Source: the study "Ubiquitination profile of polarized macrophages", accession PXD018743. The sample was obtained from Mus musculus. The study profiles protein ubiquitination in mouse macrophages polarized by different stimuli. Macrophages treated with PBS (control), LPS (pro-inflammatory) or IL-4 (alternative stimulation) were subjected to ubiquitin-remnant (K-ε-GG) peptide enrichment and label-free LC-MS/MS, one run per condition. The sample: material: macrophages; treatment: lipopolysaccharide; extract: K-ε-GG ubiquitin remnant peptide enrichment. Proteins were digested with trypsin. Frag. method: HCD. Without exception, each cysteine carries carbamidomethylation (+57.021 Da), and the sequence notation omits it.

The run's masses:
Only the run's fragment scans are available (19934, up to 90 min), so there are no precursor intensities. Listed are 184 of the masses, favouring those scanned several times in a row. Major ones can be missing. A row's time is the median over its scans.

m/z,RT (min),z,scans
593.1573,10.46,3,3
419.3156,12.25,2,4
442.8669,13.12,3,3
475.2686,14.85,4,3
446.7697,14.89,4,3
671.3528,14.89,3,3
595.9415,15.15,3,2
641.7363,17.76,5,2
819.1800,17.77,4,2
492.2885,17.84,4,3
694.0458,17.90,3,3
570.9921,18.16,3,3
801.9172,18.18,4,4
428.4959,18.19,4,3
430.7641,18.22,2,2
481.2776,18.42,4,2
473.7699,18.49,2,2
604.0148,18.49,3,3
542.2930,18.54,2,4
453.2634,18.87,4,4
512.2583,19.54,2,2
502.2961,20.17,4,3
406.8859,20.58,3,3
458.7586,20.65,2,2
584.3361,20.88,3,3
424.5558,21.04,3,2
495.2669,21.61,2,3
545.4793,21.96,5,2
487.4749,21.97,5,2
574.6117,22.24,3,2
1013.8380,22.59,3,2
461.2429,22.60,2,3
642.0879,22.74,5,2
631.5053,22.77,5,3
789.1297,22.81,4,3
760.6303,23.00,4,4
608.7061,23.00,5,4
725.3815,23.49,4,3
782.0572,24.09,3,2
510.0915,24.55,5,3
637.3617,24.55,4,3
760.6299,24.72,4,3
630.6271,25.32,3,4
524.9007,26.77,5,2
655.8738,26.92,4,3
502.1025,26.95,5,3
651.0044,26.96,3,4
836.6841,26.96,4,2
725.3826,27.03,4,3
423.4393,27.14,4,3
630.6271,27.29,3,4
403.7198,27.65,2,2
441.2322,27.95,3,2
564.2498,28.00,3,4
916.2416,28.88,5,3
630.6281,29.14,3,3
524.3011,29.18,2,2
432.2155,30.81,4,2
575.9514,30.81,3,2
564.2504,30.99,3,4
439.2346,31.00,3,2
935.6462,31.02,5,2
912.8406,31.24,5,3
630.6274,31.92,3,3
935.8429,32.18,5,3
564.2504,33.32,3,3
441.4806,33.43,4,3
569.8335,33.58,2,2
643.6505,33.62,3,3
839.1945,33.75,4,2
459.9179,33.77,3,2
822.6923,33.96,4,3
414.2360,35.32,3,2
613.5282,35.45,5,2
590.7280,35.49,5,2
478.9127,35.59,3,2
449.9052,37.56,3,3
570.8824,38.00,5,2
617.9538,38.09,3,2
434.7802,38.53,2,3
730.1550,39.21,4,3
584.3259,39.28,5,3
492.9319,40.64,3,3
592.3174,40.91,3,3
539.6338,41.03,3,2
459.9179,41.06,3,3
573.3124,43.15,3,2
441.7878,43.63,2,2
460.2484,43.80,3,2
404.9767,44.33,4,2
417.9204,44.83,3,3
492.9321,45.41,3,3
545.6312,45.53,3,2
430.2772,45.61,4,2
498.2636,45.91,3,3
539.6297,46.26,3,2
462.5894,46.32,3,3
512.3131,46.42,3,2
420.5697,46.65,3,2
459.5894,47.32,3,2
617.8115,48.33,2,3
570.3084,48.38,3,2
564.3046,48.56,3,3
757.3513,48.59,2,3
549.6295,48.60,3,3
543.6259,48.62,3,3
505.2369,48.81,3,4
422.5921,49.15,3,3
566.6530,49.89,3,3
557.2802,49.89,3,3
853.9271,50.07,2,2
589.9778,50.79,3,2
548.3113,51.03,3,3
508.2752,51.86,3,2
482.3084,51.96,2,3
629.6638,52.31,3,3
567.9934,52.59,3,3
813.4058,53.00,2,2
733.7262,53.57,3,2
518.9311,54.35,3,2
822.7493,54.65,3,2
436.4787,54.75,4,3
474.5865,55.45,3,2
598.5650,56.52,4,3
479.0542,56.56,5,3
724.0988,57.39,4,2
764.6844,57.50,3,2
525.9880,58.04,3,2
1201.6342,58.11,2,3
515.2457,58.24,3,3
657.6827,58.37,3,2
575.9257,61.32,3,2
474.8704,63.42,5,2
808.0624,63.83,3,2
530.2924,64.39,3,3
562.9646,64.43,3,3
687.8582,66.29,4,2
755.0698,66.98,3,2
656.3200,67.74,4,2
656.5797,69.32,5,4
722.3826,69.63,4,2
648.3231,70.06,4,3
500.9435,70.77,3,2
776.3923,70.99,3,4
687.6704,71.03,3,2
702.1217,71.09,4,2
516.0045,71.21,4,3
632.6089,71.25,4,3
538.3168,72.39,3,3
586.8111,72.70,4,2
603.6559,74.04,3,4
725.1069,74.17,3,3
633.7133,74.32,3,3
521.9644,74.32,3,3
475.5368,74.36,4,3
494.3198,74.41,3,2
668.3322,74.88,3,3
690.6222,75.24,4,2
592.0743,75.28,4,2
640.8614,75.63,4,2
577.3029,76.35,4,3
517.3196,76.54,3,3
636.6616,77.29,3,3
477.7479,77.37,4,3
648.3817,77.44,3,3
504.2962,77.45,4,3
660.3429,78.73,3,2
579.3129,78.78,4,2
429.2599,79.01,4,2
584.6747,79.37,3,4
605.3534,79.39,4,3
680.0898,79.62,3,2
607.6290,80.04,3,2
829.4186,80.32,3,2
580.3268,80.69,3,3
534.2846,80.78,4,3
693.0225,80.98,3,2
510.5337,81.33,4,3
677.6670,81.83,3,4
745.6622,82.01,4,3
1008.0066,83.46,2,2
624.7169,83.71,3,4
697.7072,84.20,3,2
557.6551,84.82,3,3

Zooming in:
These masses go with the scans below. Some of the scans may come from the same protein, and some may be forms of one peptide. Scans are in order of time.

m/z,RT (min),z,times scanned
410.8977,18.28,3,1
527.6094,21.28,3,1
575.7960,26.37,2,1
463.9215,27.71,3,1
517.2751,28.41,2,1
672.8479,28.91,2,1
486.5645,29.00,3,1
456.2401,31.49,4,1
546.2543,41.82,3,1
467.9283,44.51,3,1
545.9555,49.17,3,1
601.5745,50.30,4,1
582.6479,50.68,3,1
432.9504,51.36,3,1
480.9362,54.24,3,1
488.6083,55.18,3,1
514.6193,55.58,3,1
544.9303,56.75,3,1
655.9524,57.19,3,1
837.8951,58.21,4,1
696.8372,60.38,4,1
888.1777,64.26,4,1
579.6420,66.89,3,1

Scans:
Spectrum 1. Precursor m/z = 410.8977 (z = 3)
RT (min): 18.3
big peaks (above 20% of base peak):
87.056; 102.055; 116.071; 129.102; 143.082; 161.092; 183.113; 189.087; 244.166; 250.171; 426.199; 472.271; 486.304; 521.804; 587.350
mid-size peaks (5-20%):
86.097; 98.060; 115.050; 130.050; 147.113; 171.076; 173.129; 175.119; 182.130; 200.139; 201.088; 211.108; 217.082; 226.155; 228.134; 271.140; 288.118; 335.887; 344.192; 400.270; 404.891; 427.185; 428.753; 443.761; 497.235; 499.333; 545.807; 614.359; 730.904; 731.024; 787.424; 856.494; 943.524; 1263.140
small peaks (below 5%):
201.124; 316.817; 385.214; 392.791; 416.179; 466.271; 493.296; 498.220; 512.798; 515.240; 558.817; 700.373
Fragment annotation:
- y1-H2O, 129.102
- y1, 147.113
- a2, 161.092
- b2-H2O, 171.076
- internal-TV-CO, 173.129
- internal-TV-H2O, 183.113
- b2, 189.087
- internal-TV, 201.124
- y2-H2O, 226.155
- y2, 244.166
- y4^2+, 250.171
- y3, 400.270
- precursor-H2O^3+, 404.891
- y6^2+, 428.753
- y7^2+, 472.271
- y4, 499.333
- y8-H2O^2+, 512.798
- y8^2+, 521.804
- y5, 614.359
- y6, 856.494
- y7, 943.524
Best candidate: STVSK(+114.04)DVRPK, probability 0.99
Source protein: XIAP-associated factor 1 (Xaf1, Q5NBU8)

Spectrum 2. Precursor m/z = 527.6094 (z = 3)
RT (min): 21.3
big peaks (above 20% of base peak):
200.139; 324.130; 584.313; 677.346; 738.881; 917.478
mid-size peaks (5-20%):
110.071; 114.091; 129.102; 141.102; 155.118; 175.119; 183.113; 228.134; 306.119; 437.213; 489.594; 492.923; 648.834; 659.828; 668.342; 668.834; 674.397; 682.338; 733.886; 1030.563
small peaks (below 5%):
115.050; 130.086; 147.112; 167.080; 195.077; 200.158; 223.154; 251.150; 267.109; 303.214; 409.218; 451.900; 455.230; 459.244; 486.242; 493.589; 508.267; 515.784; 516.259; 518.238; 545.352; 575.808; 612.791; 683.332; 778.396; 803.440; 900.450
Fragment annotation:
- immonium H, 110.071
- y1, 175.119
- a2, 200.139
- internal-HI-CO, 223.154
- b2, 228.134
- internal-HI, 251.150
- internal-EH, 267.109
- y2, 303.214
- internal-GEH-H2O, 306.119
- internal-GEH, 324.130
- internal-IGEH, 437.213
- y10^3+, 451.900
- y6^2+, 459.244
- y11^3+, 489.594
- y7^2+, 515.784
- y3, 545.352
- y8^2+, 584.313
- y9^2+, 648.834
- y10-H2O^2+, 668.342
- y10-NH3^2+, 668.834
- y4, 674.397
- y10^2+, 677.346
- y11^2+, 733.886
- y5, 803.440
- y6-NH3, 900.450
- y6, 917.478
- y7, 1030.563
Best candidate: NIGEHINEEK(+114.04)KR, probability 0.95; or NIGEHINEEKK(+114.04)R, probability 0.05
The fragments leave the site open.
Source protein: 2-5A-dependent ribonuclease (Rnasel, Q05921)

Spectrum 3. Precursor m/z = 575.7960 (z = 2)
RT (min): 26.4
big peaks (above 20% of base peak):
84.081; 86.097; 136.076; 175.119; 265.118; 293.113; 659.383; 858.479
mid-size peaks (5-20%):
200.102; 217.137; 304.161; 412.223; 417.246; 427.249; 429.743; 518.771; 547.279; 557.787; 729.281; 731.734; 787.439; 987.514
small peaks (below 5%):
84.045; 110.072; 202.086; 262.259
Fragment annotation:
- immonium E-H2O, 84.045
- immonium L/I, 86.097
- immonium Y, 136.076
- y1, 175.119
- internal-AQ, 200.102
- a2, 265.118
- b2, 293.113
- y2, 304.161
- y3, 417.246
- y6^2+, 429.743
- y4, 659.383
- y5, 787.439
- y6, 858.479
- y7, 987.514
Best candidate: YEAQK(+114.04)LER, probability 0.99
Source protein: Cytosolic acyl coenzyme A thioester hydrolase (Acot7, Q91V12)

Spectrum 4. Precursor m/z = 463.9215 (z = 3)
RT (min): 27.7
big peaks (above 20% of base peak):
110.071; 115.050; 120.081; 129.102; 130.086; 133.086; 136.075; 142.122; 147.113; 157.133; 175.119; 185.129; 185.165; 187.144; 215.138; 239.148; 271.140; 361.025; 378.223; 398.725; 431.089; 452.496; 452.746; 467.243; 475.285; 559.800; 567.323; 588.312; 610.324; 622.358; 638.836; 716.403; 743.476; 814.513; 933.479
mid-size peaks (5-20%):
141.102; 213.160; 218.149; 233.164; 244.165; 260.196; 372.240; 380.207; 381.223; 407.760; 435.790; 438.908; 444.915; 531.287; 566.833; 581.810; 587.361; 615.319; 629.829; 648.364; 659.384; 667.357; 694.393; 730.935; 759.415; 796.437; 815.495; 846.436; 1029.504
Fragment annotation:
- immonium H, 110.071
- immonium F, 120.081
- y1-H2O, 129.102
- y1-NH3, 130.086
- y1, 147.113
- a2, 187.144
- b2, 215.138
- y2, 260.196
- y6^2+, 380.207
- y8^2+, 467.243
- y4, 475.285
- y9^2+, 588.312
- y5, 622.358
- y10-H2O^2+, 629.829
- y10^2+, 638.836
- y6, 759.415
- y7, 846.436
- y8, 933.479
Best candidate: LTK(+114.04)SSHFTNIK, probability 0.99
Source protein: Zinc finger E-box-binding homeobox 2 (Zeb2, Q9R0G7)

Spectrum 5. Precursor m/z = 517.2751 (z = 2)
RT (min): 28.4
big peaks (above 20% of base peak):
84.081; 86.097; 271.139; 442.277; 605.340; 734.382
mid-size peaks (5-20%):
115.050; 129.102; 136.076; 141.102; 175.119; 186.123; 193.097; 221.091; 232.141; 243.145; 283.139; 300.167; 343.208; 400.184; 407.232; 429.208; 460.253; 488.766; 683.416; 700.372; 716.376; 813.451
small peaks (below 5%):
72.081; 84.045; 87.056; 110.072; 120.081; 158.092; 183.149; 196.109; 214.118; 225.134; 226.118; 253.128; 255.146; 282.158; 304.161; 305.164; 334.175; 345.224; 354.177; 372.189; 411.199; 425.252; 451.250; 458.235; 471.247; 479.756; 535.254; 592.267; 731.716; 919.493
Fragment annotation:
- immonium E-H2O, 84.045
- immonium L/I, 86.097
- immonium Y, 136.076
- y1-NH3, 158.092
- y1, 175.119
- y2, 232.141
- b2-H2O, 282.158
- b2-NH3, 283.139
- b2, 300.167
- y3, 345.224
- internal-K(+114.04)E-H2O, 354.177
- internal-K(+114.04)E, 372.189
- b3-H2O, 411.199
- y4-NH3, 425.252
- b3, 429.208
- y4, 442.277
- y7-H2O^2+, 479.756
- y7^2+, 488.766
- internal-K(+114.04)EY, 535.254
- b4, 592.267
- y5, 605.340
- y6-H2O, 716.376
- y6, 734.382
Best candidate: GK(+114.04)EYPLGR, probability 0.99
Source protein: Protein-arginine deiminase type-4 (Padi4, Q9Z183) (or a close relative)

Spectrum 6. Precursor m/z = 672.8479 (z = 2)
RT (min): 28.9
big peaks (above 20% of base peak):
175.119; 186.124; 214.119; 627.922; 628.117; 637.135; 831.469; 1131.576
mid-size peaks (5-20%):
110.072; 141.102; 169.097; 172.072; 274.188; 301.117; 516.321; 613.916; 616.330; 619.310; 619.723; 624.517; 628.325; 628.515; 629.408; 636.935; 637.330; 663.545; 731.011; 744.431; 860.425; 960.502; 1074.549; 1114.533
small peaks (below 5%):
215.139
Fragment annotation:
- internal-GN, 172.072
- y1, 175.119
- a2, 186.124
- b2, 214.119
- y2, 274.188
- y3, 516.321
- y4, 629.408
- y5, 744.431
- y6, 831.469
- y7, 960.502
- y8, 1074.549
- y9-NH3, 1114.533
- y9, 1131.576
Best candidate: NVGNESDIK(+114.04)VR, probability 0.99
Source protein: 2-5A-dependent ribonuclease (Rnasel, Q05921)

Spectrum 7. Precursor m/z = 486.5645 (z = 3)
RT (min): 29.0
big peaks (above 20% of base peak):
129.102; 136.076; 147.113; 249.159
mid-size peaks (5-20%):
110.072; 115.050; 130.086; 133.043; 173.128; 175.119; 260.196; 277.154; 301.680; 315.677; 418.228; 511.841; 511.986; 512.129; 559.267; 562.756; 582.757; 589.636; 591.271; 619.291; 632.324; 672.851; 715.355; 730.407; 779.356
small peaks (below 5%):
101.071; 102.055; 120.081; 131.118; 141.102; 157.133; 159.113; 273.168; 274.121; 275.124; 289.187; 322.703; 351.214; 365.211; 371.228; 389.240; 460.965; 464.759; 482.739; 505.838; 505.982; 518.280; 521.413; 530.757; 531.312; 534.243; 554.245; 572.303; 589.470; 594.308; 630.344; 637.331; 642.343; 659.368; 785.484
Fragment annotation:
- immonium E, 102.055
- y1-H2O, 129.102
- y1-NH3, 130.086
- immonium C(cam), 133.043
- immonium Y, 136.076
- y1, 147.113
- a2, 249.159
- y2, 260.196
- internal-LC, 274.121
- b2, 277.154
- y3-H2O, 371.228
- y3, 389.240
- y4, 518.280
- y8-CH4SO^2+, 559.267
- y8-NH3^2+, 582.757
- y8^2+, 591.271
- y5, 632.324
- y6, 779.356
Best candidate: YLCK(+114.04)M(+15.99)NEEIK, probability 0.99
Source protein: Zinc finger E-box-binding homeobox 2 (Zeb2, Q9R0G7)

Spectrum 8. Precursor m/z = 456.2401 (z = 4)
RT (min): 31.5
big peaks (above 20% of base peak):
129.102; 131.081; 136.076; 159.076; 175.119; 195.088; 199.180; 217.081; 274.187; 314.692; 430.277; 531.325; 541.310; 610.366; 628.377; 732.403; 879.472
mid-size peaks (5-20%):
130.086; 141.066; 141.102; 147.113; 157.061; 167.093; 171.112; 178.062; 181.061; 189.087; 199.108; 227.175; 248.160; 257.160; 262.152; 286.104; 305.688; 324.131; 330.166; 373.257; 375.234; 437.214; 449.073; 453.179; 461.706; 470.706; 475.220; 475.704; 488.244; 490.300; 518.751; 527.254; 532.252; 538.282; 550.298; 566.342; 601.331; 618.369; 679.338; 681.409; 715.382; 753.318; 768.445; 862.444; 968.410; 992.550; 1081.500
Fragment annotation:
- internal-SA-CO, 131.081
- internal-SA-H2O, 141.066
- internal-SA, 159.076
- internal-GH-CO, 167.093
- internal-IG, 171.112
- y1, 175.119
- internal-GH, 195.088
- internal-PT, 199.108
- a2, 199.180
- b2, 227.175
- y2-NH3, 257.160
- y2, 274.187
- y6-H2O^2+, 305.688
- y6^2+, 314.692
- internal-GHE, 324.131
- y3, 373.257
- y4, 430.277
- internal-IGHE, 437.214
- b8^2+, 518.751
- y5, 531.325
- b5, 550.298
- y6-H2O, 610.366
- y6, 628.377
- b6, 679.338
- y7-H2O, 681.409
Best candidate: LIGHEEK(+114.04)DSAPTGVVR, probability 0.99
Source protein: Immunity-related GTPase family M protein 2 (Irgm2, A0A140LIF8)

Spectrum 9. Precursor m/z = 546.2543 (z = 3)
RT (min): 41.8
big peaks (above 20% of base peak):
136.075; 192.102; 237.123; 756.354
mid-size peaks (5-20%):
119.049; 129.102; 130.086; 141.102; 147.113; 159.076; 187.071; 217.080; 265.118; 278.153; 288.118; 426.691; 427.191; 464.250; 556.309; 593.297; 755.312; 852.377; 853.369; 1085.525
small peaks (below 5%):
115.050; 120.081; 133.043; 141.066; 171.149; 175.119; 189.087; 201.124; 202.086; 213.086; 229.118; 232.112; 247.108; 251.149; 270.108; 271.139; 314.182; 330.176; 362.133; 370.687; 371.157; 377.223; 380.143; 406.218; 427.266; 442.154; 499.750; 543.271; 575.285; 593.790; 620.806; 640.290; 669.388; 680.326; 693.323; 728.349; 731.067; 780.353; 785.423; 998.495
Fragment annotation:
- y1-H2O, 129.102
- y1-NH3, 130.086
- immonium Y, 136.075
- y1, 147.113
- internal-DA-CO, 159.076
- internal-DA, 187.071
- internal-TS, 189.087
- internal-TD, 217.080
- a2, 237.123
- b2-H2O, 247.108
- b2, 265.118
- internal-TDA-H2O, 270.108
- y2, 278.153
- internal-TDA, 288.118
- internal-SK(+114.04), 330.176
- b3-H2O, 362.133
- y3, 377.223
- b3, 380.143
- y4, 464.250
- y7^2+, 499.750
- y8^2+, 543.271
- y5-H2O, 575.285
- y5, 593.297
- y9^2+, 593.790
- y10-NH3^2+, 620.806
- y12-H2O^2+, 728.349
- y6, 756.354
- y7, 998.495
- y8, 1085.525
Best candidate: YTDATSK(+114.04)YESVMK, probability 0.99
Source protein: DnaJ homolog subfamily C member 3 (Dnajc3, Q91YW3)

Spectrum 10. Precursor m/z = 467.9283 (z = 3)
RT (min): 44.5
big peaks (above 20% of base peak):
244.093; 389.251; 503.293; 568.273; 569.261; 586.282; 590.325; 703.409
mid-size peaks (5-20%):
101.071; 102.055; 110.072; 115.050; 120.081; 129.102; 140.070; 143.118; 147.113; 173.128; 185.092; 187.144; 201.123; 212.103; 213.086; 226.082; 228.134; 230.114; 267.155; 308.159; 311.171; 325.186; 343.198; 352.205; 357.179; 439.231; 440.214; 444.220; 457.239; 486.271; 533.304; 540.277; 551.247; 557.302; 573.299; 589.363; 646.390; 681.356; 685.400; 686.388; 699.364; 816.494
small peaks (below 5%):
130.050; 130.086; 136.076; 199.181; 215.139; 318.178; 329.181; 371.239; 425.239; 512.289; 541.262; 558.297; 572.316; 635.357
Fragment annotation:
- a1, 101.071
- immonium E, 102.055
- y1-H2O, 129.102
- y1-NH3, 130.086
- y1, 147.113
- internal-LS-CO, 173.128
- internal-TI-CO, 187.144
- internal-LS, 201.123
- b2-H2O, 212.103
- b2-NH3, 213.086
- internal-TI, 215.139
- internal-NE-H2O, 226.082
- internal-IN, 228.134
- b2, 230.114
- internal-NE, 244.093
- internal-TIN-H2O, 311.171
- b3-H2O, 325.186
- internal-TIN, 329.181
- b3, 343.198
- y5^2+, 352.205
- internal-INE, 357.179
- y2-H2O, 371.239
- y2, 389.251
- y10^3+, 425.239
- b4-H2O, 439.231
- b4-NH3, 440.214
- internal-SNK(+114.04), 444.220
- b4, 457.239
- y3-NH3, 486.271
- y3, 503.293
- internal-LSNK(+114.04), 557.302
- b5-H2O, 568.273
- b5-NH3, 569.261
- y4-H2O, 572.316
- y4-NH3, 573.299
- b5, 586.282
- y4, 590.325
- b6-H2O, 681.356
- y5-H2O, 685.400
- y5-NH3, 686.388
- b6, 699.364
- y5, 703.409
- y6, 816.494
Best candidate: QTINEILSNK(+114.04)K, probability 0.99
Source protein: Protein-arginine deiminase type-4 (Padi4, Q9Z183)

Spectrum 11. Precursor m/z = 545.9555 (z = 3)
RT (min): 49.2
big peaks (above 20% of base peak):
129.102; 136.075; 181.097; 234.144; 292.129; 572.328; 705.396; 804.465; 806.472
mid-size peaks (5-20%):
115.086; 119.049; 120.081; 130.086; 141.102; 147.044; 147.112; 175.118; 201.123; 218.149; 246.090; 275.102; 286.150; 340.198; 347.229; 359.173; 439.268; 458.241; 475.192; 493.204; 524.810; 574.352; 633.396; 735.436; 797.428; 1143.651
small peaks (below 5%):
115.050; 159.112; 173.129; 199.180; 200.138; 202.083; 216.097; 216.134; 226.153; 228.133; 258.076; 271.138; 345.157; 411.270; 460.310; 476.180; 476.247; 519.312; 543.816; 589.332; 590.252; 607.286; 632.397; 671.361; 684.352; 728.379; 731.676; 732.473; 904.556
Fragment annotation:
- y1-H2O, 129.102
- y1-NH3, 130.086
- immonium Y, 136.075
- y1, 147.112
- internal-IS-CO, 173.129
- internal-NL-CO, 200.138
- internal-IS, 201.123
- internal-SN, 202.083
- internal-QS, 216.097
- y2-H2O, 216.134
- internal-NL, 228.133
- y2, 234.144
- internal-MN, 246.090
- b2-NH3, 275.102
- b2, 292.129
- internal-PK(+114.04), 340.198
- internal-VMN, 345.157
- y3, 347.229
- internal-MNL, 359.173
- internal-PK(+114.04)V, 439.268
- internal-VMNL, 458.241
- y4, 460.310
- b4-H2O, 475.192
- b4-NH3, 476.180
- b4, 493.204
- y9^2+, 572.328
- y5, 574.352
- b5, 590.252
- internal-PK(+114.04)VMN, 684.352
- y6, 705.396
- y12-NH3^2+, 728.379
- internal-PK(+114.04)VMNL, 797.428
- y7, 804.465
- y9, 1143.651
Best candidate: YQSNPK(+114.04)VMNLISK, probability 0.99
Source protein: Hsc70-interacting protein (St13, Q99L47)

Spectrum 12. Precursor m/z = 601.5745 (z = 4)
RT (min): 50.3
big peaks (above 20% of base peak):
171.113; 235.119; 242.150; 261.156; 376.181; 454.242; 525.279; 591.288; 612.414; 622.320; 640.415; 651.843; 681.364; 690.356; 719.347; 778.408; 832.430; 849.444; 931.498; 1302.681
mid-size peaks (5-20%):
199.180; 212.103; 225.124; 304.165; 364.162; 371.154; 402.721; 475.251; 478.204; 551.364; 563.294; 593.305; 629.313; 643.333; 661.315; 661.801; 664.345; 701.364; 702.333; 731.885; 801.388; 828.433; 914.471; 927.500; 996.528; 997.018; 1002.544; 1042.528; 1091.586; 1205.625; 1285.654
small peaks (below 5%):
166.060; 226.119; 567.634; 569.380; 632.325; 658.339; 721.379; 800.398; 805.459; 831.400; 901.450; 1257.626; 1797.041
Fragment annotation:
- b2, 171.113
- internal-PN, 212.103
- internal-QP, 226.119
- internal-PH, 235.119
- internal-LQ, 242.150
- y2, 261.156
- internal-GVF, 304.165
- internal-PHE, 364.162
- y3, 376.181
- internal-PNK(+114.04), 454.242
- y4, 475.251
- internal-PHEN, 478.204
- internal-PNK(+114.04)A, 525.279
- internal-PHENI, 591.288
- y5, 622.320
- y16^3+, 632.325
- y11-NH3^2+, 643.333
- y11^2+, 651.843
- internal-PNK(+114.04)AGV, 681.364
- internal-PHENIV, 690.356
- y6, 721.379
- y7, 778.408
- y8, 849.444
- y17^2+, 996.528
- b9, 1002.544
- y9, 1091.586
- y10, 1205.625
- y11-NH3, 1285.654
- y11, 1302.681
Best candidate: AVLQPHENIVPNK(+114.04)AGVFVDNK, probability 0.99
Source protein: Zinc finger E-box-binding homeobox 2 (Zeb2, Q9R0G7)

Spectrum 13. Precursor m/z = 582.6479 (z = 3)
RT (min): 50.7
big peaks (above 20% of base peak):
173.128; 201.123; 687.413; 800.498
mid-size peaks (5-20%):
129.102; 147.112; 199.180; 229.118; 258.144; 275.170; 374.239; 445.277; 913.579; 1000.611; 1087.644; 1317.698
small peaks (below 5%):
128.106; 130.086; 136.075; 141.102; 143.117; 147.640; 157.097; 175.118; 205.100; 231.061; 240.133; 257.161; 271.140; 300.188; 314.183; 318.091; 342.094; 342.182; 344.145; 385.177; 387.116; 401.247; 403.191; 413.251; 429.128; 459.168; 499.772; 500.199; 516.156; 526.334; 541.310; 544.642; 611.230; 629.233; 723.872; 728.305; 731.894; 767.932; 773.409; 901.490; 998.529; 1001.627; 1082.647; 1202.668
Fragment annotation:
- y1-H2O, 129.102
- y1-NH3, 130.086
- y1, 147.112
- a2, 173.128
- b2, 201.123
- internal-VE, 229.118
- internal-DD, 231.061
- y2-H2O, 257.161
- y2-NH3, 258.144
- y2, 275.170
- b3, 300.188
- internal-K(+114.04)A, 314.183
- internal-DDS, 318.091
- internal-VED, 344.145
- y3, 374.239
- internal-K(+114.04)AV, 413.251
- y4, 445.277
- internal-VEDD, 459.168
- internal-IK(+114.04)AV, 526.334
- internal-K(+114.04)AVQ, 541.310
- y5, 687.413
- y12^2+, 723.872
- b7-H2O, 728.305
- y13^2+, 773.409
- y6, 800.498
- y7, 913.579
- y8, 1000.611
- y9, 1087.644
- y10, 1202.668
- y11, 1317.698
Best candidate: TVVEDDSSLIK(+114.04)AVQK, probability 0.99
Source protein: 2-5A-dependent ribonuclease (Rnasel, Q05921)

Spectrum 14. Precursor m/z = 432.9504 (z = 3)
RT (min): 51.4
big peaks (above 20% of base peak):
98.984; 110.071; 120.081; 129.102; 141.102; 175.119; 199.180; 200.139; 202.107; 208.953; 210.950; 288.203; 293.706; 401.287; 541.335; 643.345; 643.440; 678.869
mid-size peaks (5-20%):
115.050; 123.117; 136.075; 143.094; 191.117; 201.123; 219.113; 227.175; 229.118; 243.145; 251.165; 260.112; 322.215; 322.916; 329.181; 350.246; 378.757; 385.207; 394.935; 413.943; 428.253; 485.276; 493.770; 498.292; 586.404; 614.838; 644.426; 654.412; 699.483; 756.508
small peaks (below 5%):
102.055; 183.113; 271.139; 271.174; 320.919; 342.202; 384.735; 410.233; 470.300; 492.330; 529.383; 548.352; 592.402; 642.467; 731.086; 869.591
Fragment annotation:
- immonium E, 102.055
- y1, 175.119
- b2-NH3, 183.113
- b2, 200.139
- b5^2+, 271.174
- y2, 288.203
- y4^2+, 322.215
- b3, 329.181
- internal-EVL, 342.202
- y5^2+, 378.757
- y3, 401.287
- b4-H2O, 410.233
- b4, 428.253
- internal-KEVL, 470.300
- b5, 541.335
- b6, 654.412
- y5, 756.508
- y6, 869.591
Best candidate: AKEVLLK(+114.04)ILR, probability 0.99
Source protein: Immunity-related GTPase family M protein 2 (Irgm2, A0A140LIF8)

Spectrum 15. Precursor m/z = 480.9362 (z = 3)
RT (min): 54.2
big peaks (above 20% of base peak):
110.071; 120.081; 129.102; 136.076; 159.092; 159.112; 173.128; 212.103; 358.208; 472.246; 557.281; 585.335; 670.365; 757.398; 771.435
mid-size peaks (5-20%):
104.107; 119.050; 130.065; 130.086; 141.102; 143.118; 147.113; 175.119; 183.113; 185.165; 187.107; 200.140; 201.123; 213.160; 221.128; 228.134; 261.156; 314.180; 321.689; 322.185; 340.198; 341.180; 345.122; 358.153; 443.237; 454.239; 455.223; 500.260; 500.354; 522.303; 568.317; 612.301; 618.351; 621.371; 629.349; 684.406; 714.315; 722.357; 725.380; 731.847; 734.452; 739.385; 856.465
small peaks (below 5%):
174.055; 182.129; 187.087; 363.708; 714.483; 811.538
Fragment annotation:
- y1-H2O, 129.102
- y1-NH3, 130.086
- y1, 147.113
- immonium W, 159.092
- internal-SV-CO, 159.112
- internal-IS-CO, 173.128
- internal-IS-H2O, 183.113
- internal-VL-CO, 185.165
- internal-SV, 187.107
- internal-LN-CO, 200.140
- internal-IS, 201.123
- internal-NP, 212.103
- internal-VL, 213.160
- internal-LN, 228.134
- y2, 261.156
- b2, 314.180
- y3-H2O, 340.198
- y3-NH3, 341.180
- y3, 358.208
- y4-H2O, 454.239
- y4-NH3, 455.223
- y4, 472.246
- b3, 500.260
- b4, 557.281
- y5, 585.335
- b5, 670.365
- y6, 684.406
- b6-H2O, 739.385
- b6, 757.398
- y7, 771.435
- b7, 856.465
Best candidate: K(+114.04)AWGISVLNPNK, probability 0.99
Source protein: Macrosialin (Cd68, P31996)
Likely also present: GRTWKPTLVILR/3 at m/z 480.63, with y1 175.119, y4 500.354, b5 629.349, y6 714.483, y7 811.538

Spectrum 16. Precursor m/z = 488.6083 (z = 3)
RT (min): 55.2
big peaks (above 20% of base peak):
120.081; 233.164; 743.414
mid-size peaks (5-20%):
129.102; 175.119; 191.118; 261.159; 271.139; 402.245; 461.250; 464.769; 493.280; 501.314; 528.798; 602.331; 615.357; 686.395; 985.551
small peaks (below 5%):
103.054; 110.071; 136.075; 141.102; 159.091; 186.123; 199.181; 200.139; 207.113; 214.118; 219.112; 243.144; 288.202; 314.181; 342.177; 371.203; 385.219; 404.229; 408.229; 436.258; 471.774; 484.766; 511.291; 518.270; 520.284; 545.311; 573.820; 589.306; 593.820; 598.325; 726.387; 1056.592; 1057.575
Fragment annotation:
- immonium F, 120.081
- y1, 175.119
- internal-NV-CO, 186.123
- internal-FA-CO, 191.118
- internal-NV, 214.118
- internal-FA, 219.112
- a2, 233.164
- b2, 261.159
- y2, 288.202
- internal-AK(+114.04), 314.181
- internal-GANV, 342.177
- internal-AK(+114.04)G, 371.203
- y3-NH3, 385.219
- y3, 402.245
- b3, 408.229
- b4-H2O, 461.250
- y8-NH3^2+, 484.766
- y8^2+, 493.280
- y4, 501.314
- internal-FAK(+114.04)G, 518.270
- y9-NH3^2+, 520.284
- y9^2+, 528.798
- y10-NH3^2+, 593.820
- y5-NH3, 598.325
- y10^2+, 602.331
- y5, 615.357
- y6, 686.395
- y7-NH3, 726.387
- y7, 743.414
- y8, 985.551
- y9, 1056.592
Best candidate: FLFAK(+114.04)GANVNLR, probability 0.99
Source protein: 2-5A-dependent ribonuclease (Rnasel, Q05921)

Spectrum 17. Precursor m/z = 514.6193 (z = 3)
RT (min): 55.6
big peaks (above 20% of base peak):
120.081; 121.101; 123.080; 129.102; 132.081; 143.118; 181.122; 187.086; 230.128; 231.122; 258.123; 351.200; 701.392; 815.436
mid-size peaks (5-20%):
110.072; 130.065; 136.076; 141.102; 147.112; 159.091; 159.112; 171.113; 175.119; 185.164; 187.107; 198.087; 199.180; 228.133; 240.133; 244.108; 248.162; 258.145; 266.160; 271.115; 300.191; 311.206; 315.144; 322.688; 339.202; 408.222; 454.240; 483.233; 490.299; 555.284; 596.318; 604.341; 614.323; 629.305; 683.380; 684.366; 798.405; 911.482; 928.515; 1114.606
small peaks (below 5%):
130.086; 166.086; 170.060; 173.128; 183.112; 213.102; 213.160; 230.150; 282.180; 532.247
Fragment annotation:
- y1-H2O, 129.102
- y1-NH3, 130.086
- internal-GI-CO, 143.118
- y1, 147.112
- immonium W, 159.091
- internal-SV-CO, 159.112
- internal-GI, 171.113
- internal-VL-CO, 185.164
- internal-SV, 187.107
- internal-VL, 213.160
- internal-LN, 228.133
- a2, 230.128
- y2-H2O, 230.150
- internal-GIS-H2O, 240.133
- internal-WG, 244.108
- y2, 248.162
- b2, 258.123
- internal-GIS, 258.145
- internal-ISV-H2O, 282.180
- internal-ISV, 300.191
- b3, 315.144
- y5^2+, 351.200
- y6^2+, 408.222
- internal-PNK(+114.04), 454.240
- y3, 490.299
- internal-PNK(+114.04)T, 555.284
- b6-H2O, 596.318
- y4, 604.341
- b6, 614.323
- y5-H2O, 683.380
- y5-NH3, 684.366
- y5, 701.392
- y6-NH3, 798.405
- y6, 815.436
- y7, 928.515
Best candidate: AWGISVLNPNK(+114.04)TK, probability 0.99
Source protein: Macrosialin (Cd68, P31996)

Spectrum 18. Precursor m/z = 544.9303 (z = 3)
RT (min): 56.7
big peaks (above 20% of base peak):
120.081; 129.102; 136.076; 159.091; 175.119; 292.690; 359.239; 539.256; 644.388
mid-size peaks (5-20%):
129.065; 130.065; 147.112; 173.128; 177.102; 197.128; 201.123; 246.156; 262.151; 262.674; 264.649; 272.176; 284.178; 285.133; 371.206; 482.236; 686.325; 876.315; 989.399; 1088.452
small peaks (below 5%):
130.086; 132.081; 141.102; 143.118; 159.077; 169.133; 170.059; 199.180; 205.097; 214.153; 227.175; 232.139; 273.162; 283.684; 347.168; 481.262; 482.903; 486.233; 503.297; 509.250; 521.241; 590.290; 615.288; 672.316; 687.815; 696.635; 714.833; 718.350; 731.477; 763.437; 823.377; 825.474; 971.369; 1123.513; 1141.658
Fragment annotation:
- b2, 129.065
- immonium W, 159.091
- y1, 175.119
- y2, 246.156
- y4-NH3^2+, 264.649
- y4^2+, 273.162
- y3, 359.239
- internal-WIA, 371.206
- b4, 486.233
- precursor-NH3^3+, 539.256
- y5, 644.388
- b7, 876.315
- b8, 989.399
Best candidate: GADK(+114.04)CDDLVWIAR, probability 0.99
Source protein: 2-5A-dependent ribonuclease (Rnasel, Q05921)

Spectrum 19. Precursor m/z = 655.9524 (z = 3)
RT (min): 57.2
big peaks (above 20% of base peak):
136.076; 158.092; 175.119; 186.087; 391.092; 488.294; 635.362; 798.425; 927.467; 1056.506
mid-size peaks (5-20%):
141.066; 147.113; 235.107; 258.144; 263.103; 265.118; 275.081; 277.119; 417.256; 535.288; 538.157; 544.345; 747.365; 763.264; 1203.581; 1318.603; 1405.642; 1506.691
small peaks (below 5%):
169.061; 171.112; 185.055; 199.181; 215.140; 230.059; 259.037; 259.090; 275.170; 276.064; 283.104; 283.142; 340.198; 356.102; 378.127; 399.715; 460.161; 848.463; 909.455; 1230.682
Fragment annotation:
- immonium Y, 136.076
- a2, 158.092
- b2-NH3, 169.061
- y1, 175.119
- b2, 186.087
- internal-DF-CO, 235.107
- internal-EE, 259.090
- internal-DF, 263.103
- internal-NC, 275.081
- internal-FE, 277.119
- b3-NH3, 283.104
- y5^2+, 399.715
- y2, 417.256
- b4, 460.161
- y3, 488.294
- y4, 635.362
- b7, 763.264
- y5, 798.425
- y6-H2O, 909.455
- y6, 927.467
- y7, 1056.506
- y8, 1203.581
- y9, 1318.603
- y10, 1405.642
- y11, 1506.691
Best candidate: NANCTSDFEEYFAK(+114.04)R, probability 0.99
Source protein: Zinc finger E-box-binding homeobox 2 (Zeb2, Q9R0G7)

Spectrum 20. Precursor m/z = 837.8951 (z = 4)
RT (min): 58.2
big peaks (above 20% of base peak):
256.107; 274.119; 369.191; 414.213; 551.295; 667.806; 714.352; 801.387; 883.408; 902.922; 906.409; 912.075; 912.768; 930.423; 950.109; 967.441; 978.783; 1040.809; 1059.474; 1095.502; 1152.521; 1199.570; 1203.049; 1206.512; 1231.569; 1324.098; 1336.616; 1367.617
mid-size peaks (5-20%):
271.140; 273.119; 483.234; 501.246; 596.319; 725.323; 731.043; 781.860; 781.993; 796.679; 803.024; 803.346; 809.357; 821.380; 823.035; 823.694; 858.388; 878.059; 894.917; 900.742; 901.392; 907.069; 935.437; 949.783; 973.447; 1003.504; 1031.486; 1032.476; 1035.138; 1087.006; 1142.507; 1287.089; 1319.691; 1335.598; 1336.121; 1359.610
Fragment annotation: none made
Best candidate: no peptide assigned

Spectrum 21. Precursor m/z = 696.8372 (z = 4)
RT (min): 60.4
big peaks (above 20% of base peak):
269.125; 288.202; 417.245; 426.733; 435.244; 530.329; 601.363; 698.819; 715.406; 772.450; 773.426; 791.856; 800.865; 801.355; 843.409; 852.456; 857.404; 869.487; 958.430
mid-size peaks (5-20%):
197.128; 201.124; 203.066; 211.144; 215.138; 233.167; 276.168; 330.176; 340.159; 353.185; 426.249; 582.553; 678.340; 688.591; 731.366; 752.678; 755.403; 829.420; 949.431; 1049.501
Fragment annotation:
- internal-SI, 201.124
- internal-SD, 203.066
- internal-PGN, 269.125
- y2, 288.202
- b2, 330.176
- internal-PGNA, 340.159
- y3, 417.245
- y8-NH3^2+, 426.733
- y8^2+, 435.244
- y4, 530.329
- y5, 601.363
- b11^2+, 698.819
- y6, 715.406
- y7-NH3, 755.403
- b13-H2O^2+, 791.856
- b13^2+, 800.865
- y8-NH3, 852.456
- b14^2+, 857.404
- y8, 869.487
- b16-H2O^2+, 949.431
- b16^2+, 958.430
- y19^2+, 1049.501
Best candidate: K(+114.04)SIDEDNLHTEFGISDPGNAIEIR, probability 0.90
Source protein: Immunity-related GTPase family M protein 2 (Irgm2, A0A140LIF8)

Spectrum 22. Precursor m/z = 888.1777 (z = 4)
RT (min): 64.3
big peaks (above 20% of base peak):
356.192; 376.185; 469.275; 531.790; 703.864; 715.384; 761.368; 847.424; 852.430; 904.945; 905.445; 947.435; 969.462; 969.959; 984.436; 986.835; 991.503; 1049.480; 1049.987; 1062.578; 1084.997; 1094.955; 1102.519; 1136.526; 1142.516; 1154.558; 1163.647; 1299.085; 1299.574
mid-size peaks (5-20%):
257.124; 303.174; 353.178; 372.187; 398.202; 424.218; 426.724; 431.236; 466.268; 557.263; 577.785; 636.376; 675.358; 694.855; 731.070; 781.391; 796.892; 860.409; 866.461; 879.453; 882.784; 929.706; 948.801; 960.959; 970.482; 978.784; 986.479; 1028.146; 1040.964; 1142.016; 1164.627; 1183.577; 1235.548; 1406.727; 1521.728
Fragment annotation:
- internal-QQ, 257.124
- y3, 303.174
- b3, 356.192
- internal-EK(+114.04), 372.187
- y8^2+, 426.724
- y4, 431.236
- b4, 469.275
- y10^2+, 531.790
- y12^2+, 675.358
- y13-H2O^2+, 694.855
- y13^2+, 703.864
- y7, 715.384
- y15^2+, 847.424
- y8, 852.430
- y16^2+, 904.945
- y16^2+ 13C, 905.445
- y17-NH3^2+, 960.959
- y17^2+, 969.462
- y17^2+ 13C, 969.959
- y18-NH3^2+, 1040.964
- y18^2+, 1049.480
- y18^2+ 13C, 1049.987
- y10, 1062.578
- y19^2+, 1084.997
- y20^2+, 1142.016
- b21-H2O^2+, 1235.548
- y24^2+, 1299.085
- y13, 1406.727
Best candidate: VQQLLEK(+114.04)GADANACEDTWGWTPLHNAVQAGR, probability 0.99
Source protein: 2-5A-dependent ribonuclease (Rnasel, Q05921)

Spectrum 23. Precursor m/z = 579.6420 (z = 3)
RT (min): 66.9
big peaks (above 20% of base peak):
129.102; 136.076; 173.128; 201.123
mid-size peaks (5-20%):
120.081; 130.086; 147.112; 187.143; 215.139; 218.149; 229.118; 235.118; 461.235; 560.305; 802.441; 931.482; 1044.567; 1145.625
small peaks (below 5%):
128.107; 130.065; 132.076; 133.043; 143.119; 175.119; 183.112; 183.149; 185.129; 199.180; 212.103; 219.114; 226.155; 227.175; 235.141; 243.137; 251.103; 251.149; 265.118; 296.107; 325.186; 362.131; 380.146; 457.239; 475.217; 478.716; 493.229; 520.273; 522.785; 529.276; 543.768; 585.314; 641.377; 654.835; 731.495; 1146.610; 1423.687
Fragment annotation:
- y1-H2O, 129.102
- y1-NH3, 130.086
- immonium Y, 136.076
- y1, 147.112
- a2, 173.128
- b2-H2O, 183.112
- internal-TL-CO, 187.143
- internal-II-CO, 199.180
- b2, 201.123
- internal-TL, 215.139
- y2, 218.149
- internal-II, 227.175
- internal-ID, 229.118
- internal-YT, 265.118
- internal-DYT-H2O, 362.131
- internal-DYT, 380.146
- y7-H2O^2+, 457.239
- y4, 461.235
- internal-IDYT, 493.229
- y8^2+, 522.785
- y5, 560.305
- y6, 802.441
- y7, 931.482
- y8, 1044.567
Best candidate: SIIDYTLEK(+114.04)VNEAK, probability 0.99
Source protein: Zinc finger E-box-binding homeobox 2 (Zeb2, Q9R0G7)

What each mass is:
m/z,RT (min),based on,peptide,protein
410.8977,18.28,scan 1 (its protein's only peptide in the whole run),STVSK(+114.04)DVRPK,Xaf1 (rests on one peptide)
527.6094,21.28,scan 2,NIGEHINEEK(+114.04)KR (site uncertain),Rnasel
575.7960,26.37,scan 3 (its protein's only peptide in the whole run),YEAQK(+114.04)LER,Acot7 (rests on one peptide)
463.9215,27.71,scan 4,LTK(+114.04)SSHFTNIK,Zeb2
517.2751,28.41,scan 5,GK(+114.04)EYPLGR,Padi4 (or a close relative)
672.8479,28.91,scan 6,NVGNESDIK(+114.04)VR,Rnasel
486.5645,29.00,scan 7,YLCK(+114.04)M(+15.99)NEEIK,Zeb2
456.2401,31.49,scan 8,LIGHEEK(+114.04)DSAPTGVVR,Irgm2
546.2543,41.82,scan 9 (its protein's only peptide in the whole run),YTDATSK(+114.04)YESVMK,Dnajc3 (rests on one peptide)
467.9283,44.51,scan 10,QTINEILSNK(+114.04)K,Padi4
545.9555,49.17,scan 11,YQSNPK(+114.04)VMNLISK,St13
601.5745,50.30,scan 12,AVLQPHENIVPNK(+114.04)AGVFVDNK,Zeb2
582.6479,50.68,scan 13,TVVEDDSSLIK(+114.04)AVQK,Rnasel
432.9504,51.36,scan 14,AKEVLLK(+114.04)ILR,Irgm2
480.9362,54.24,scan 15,K(+114.04)AWGISVLNPNK,Cd68
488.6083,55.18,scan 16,FLFAK(+114.04)GANVNLR,Rnasel
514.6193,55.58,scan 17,AWGISVLNPNK(+114.04)TK,Cd68
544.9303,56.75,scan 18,GADK(+114.04)CDDLVWIAR,Rnasel
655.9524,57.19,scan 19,NANCTSDFEEYFAK(+114.04)R,Zeb2
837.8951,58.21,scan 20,unknown,-
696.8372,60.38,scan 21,K(+114.04)SIDEDNLHTEFGISDPGNAIEIR,Irgm2
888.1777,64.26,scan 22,VQQLLEK(+114.04)GADANACEDTWGWTPLHNAVQAGR,Rnasel
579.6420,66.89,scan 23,SIIDYTLEK(+114.04)VNEAK,Zeb2

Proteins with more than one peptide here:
- Scans 2, 6, 13, 16, 18 and 22: 6 peptides of 2-5A-dependent ribonuclease (Rnasel, Q05921). These scans cover residues 21-35, 41-71, 143-154, 296-308, 596-606 and 667-678 of its 735 residues.
- Scans 4, 7, 12, 19 and 23: 5 peptides of Zinc finger E-box-binding homeobox 2 (Zeb2, Q9R0G7). These scans cover residues 137-151, 524-537, 602-632 and 760-770 of its 1215 residues.
- Scans 5 and 10: 2 peptides of Protein-arginine deiminase type-4 (Padi4, Q9Z183). These scans cover residues 420-427 and 523-533 of its 666 residues. 1 of the peptides could also come from a close relative.
- Scans 8, 14 and 21: 3 peptides of Immunity-related GTPase family M protein 2 (Irgm2, A0A140LIF8). These scans cover residues 86-101, 269-292 and 380-389 of its 395 residues.
- Scans 15 and 17: 2 peptides of Macrosialin (Cd68, P31996). These scans cover residues 159-172 of its 326 residues.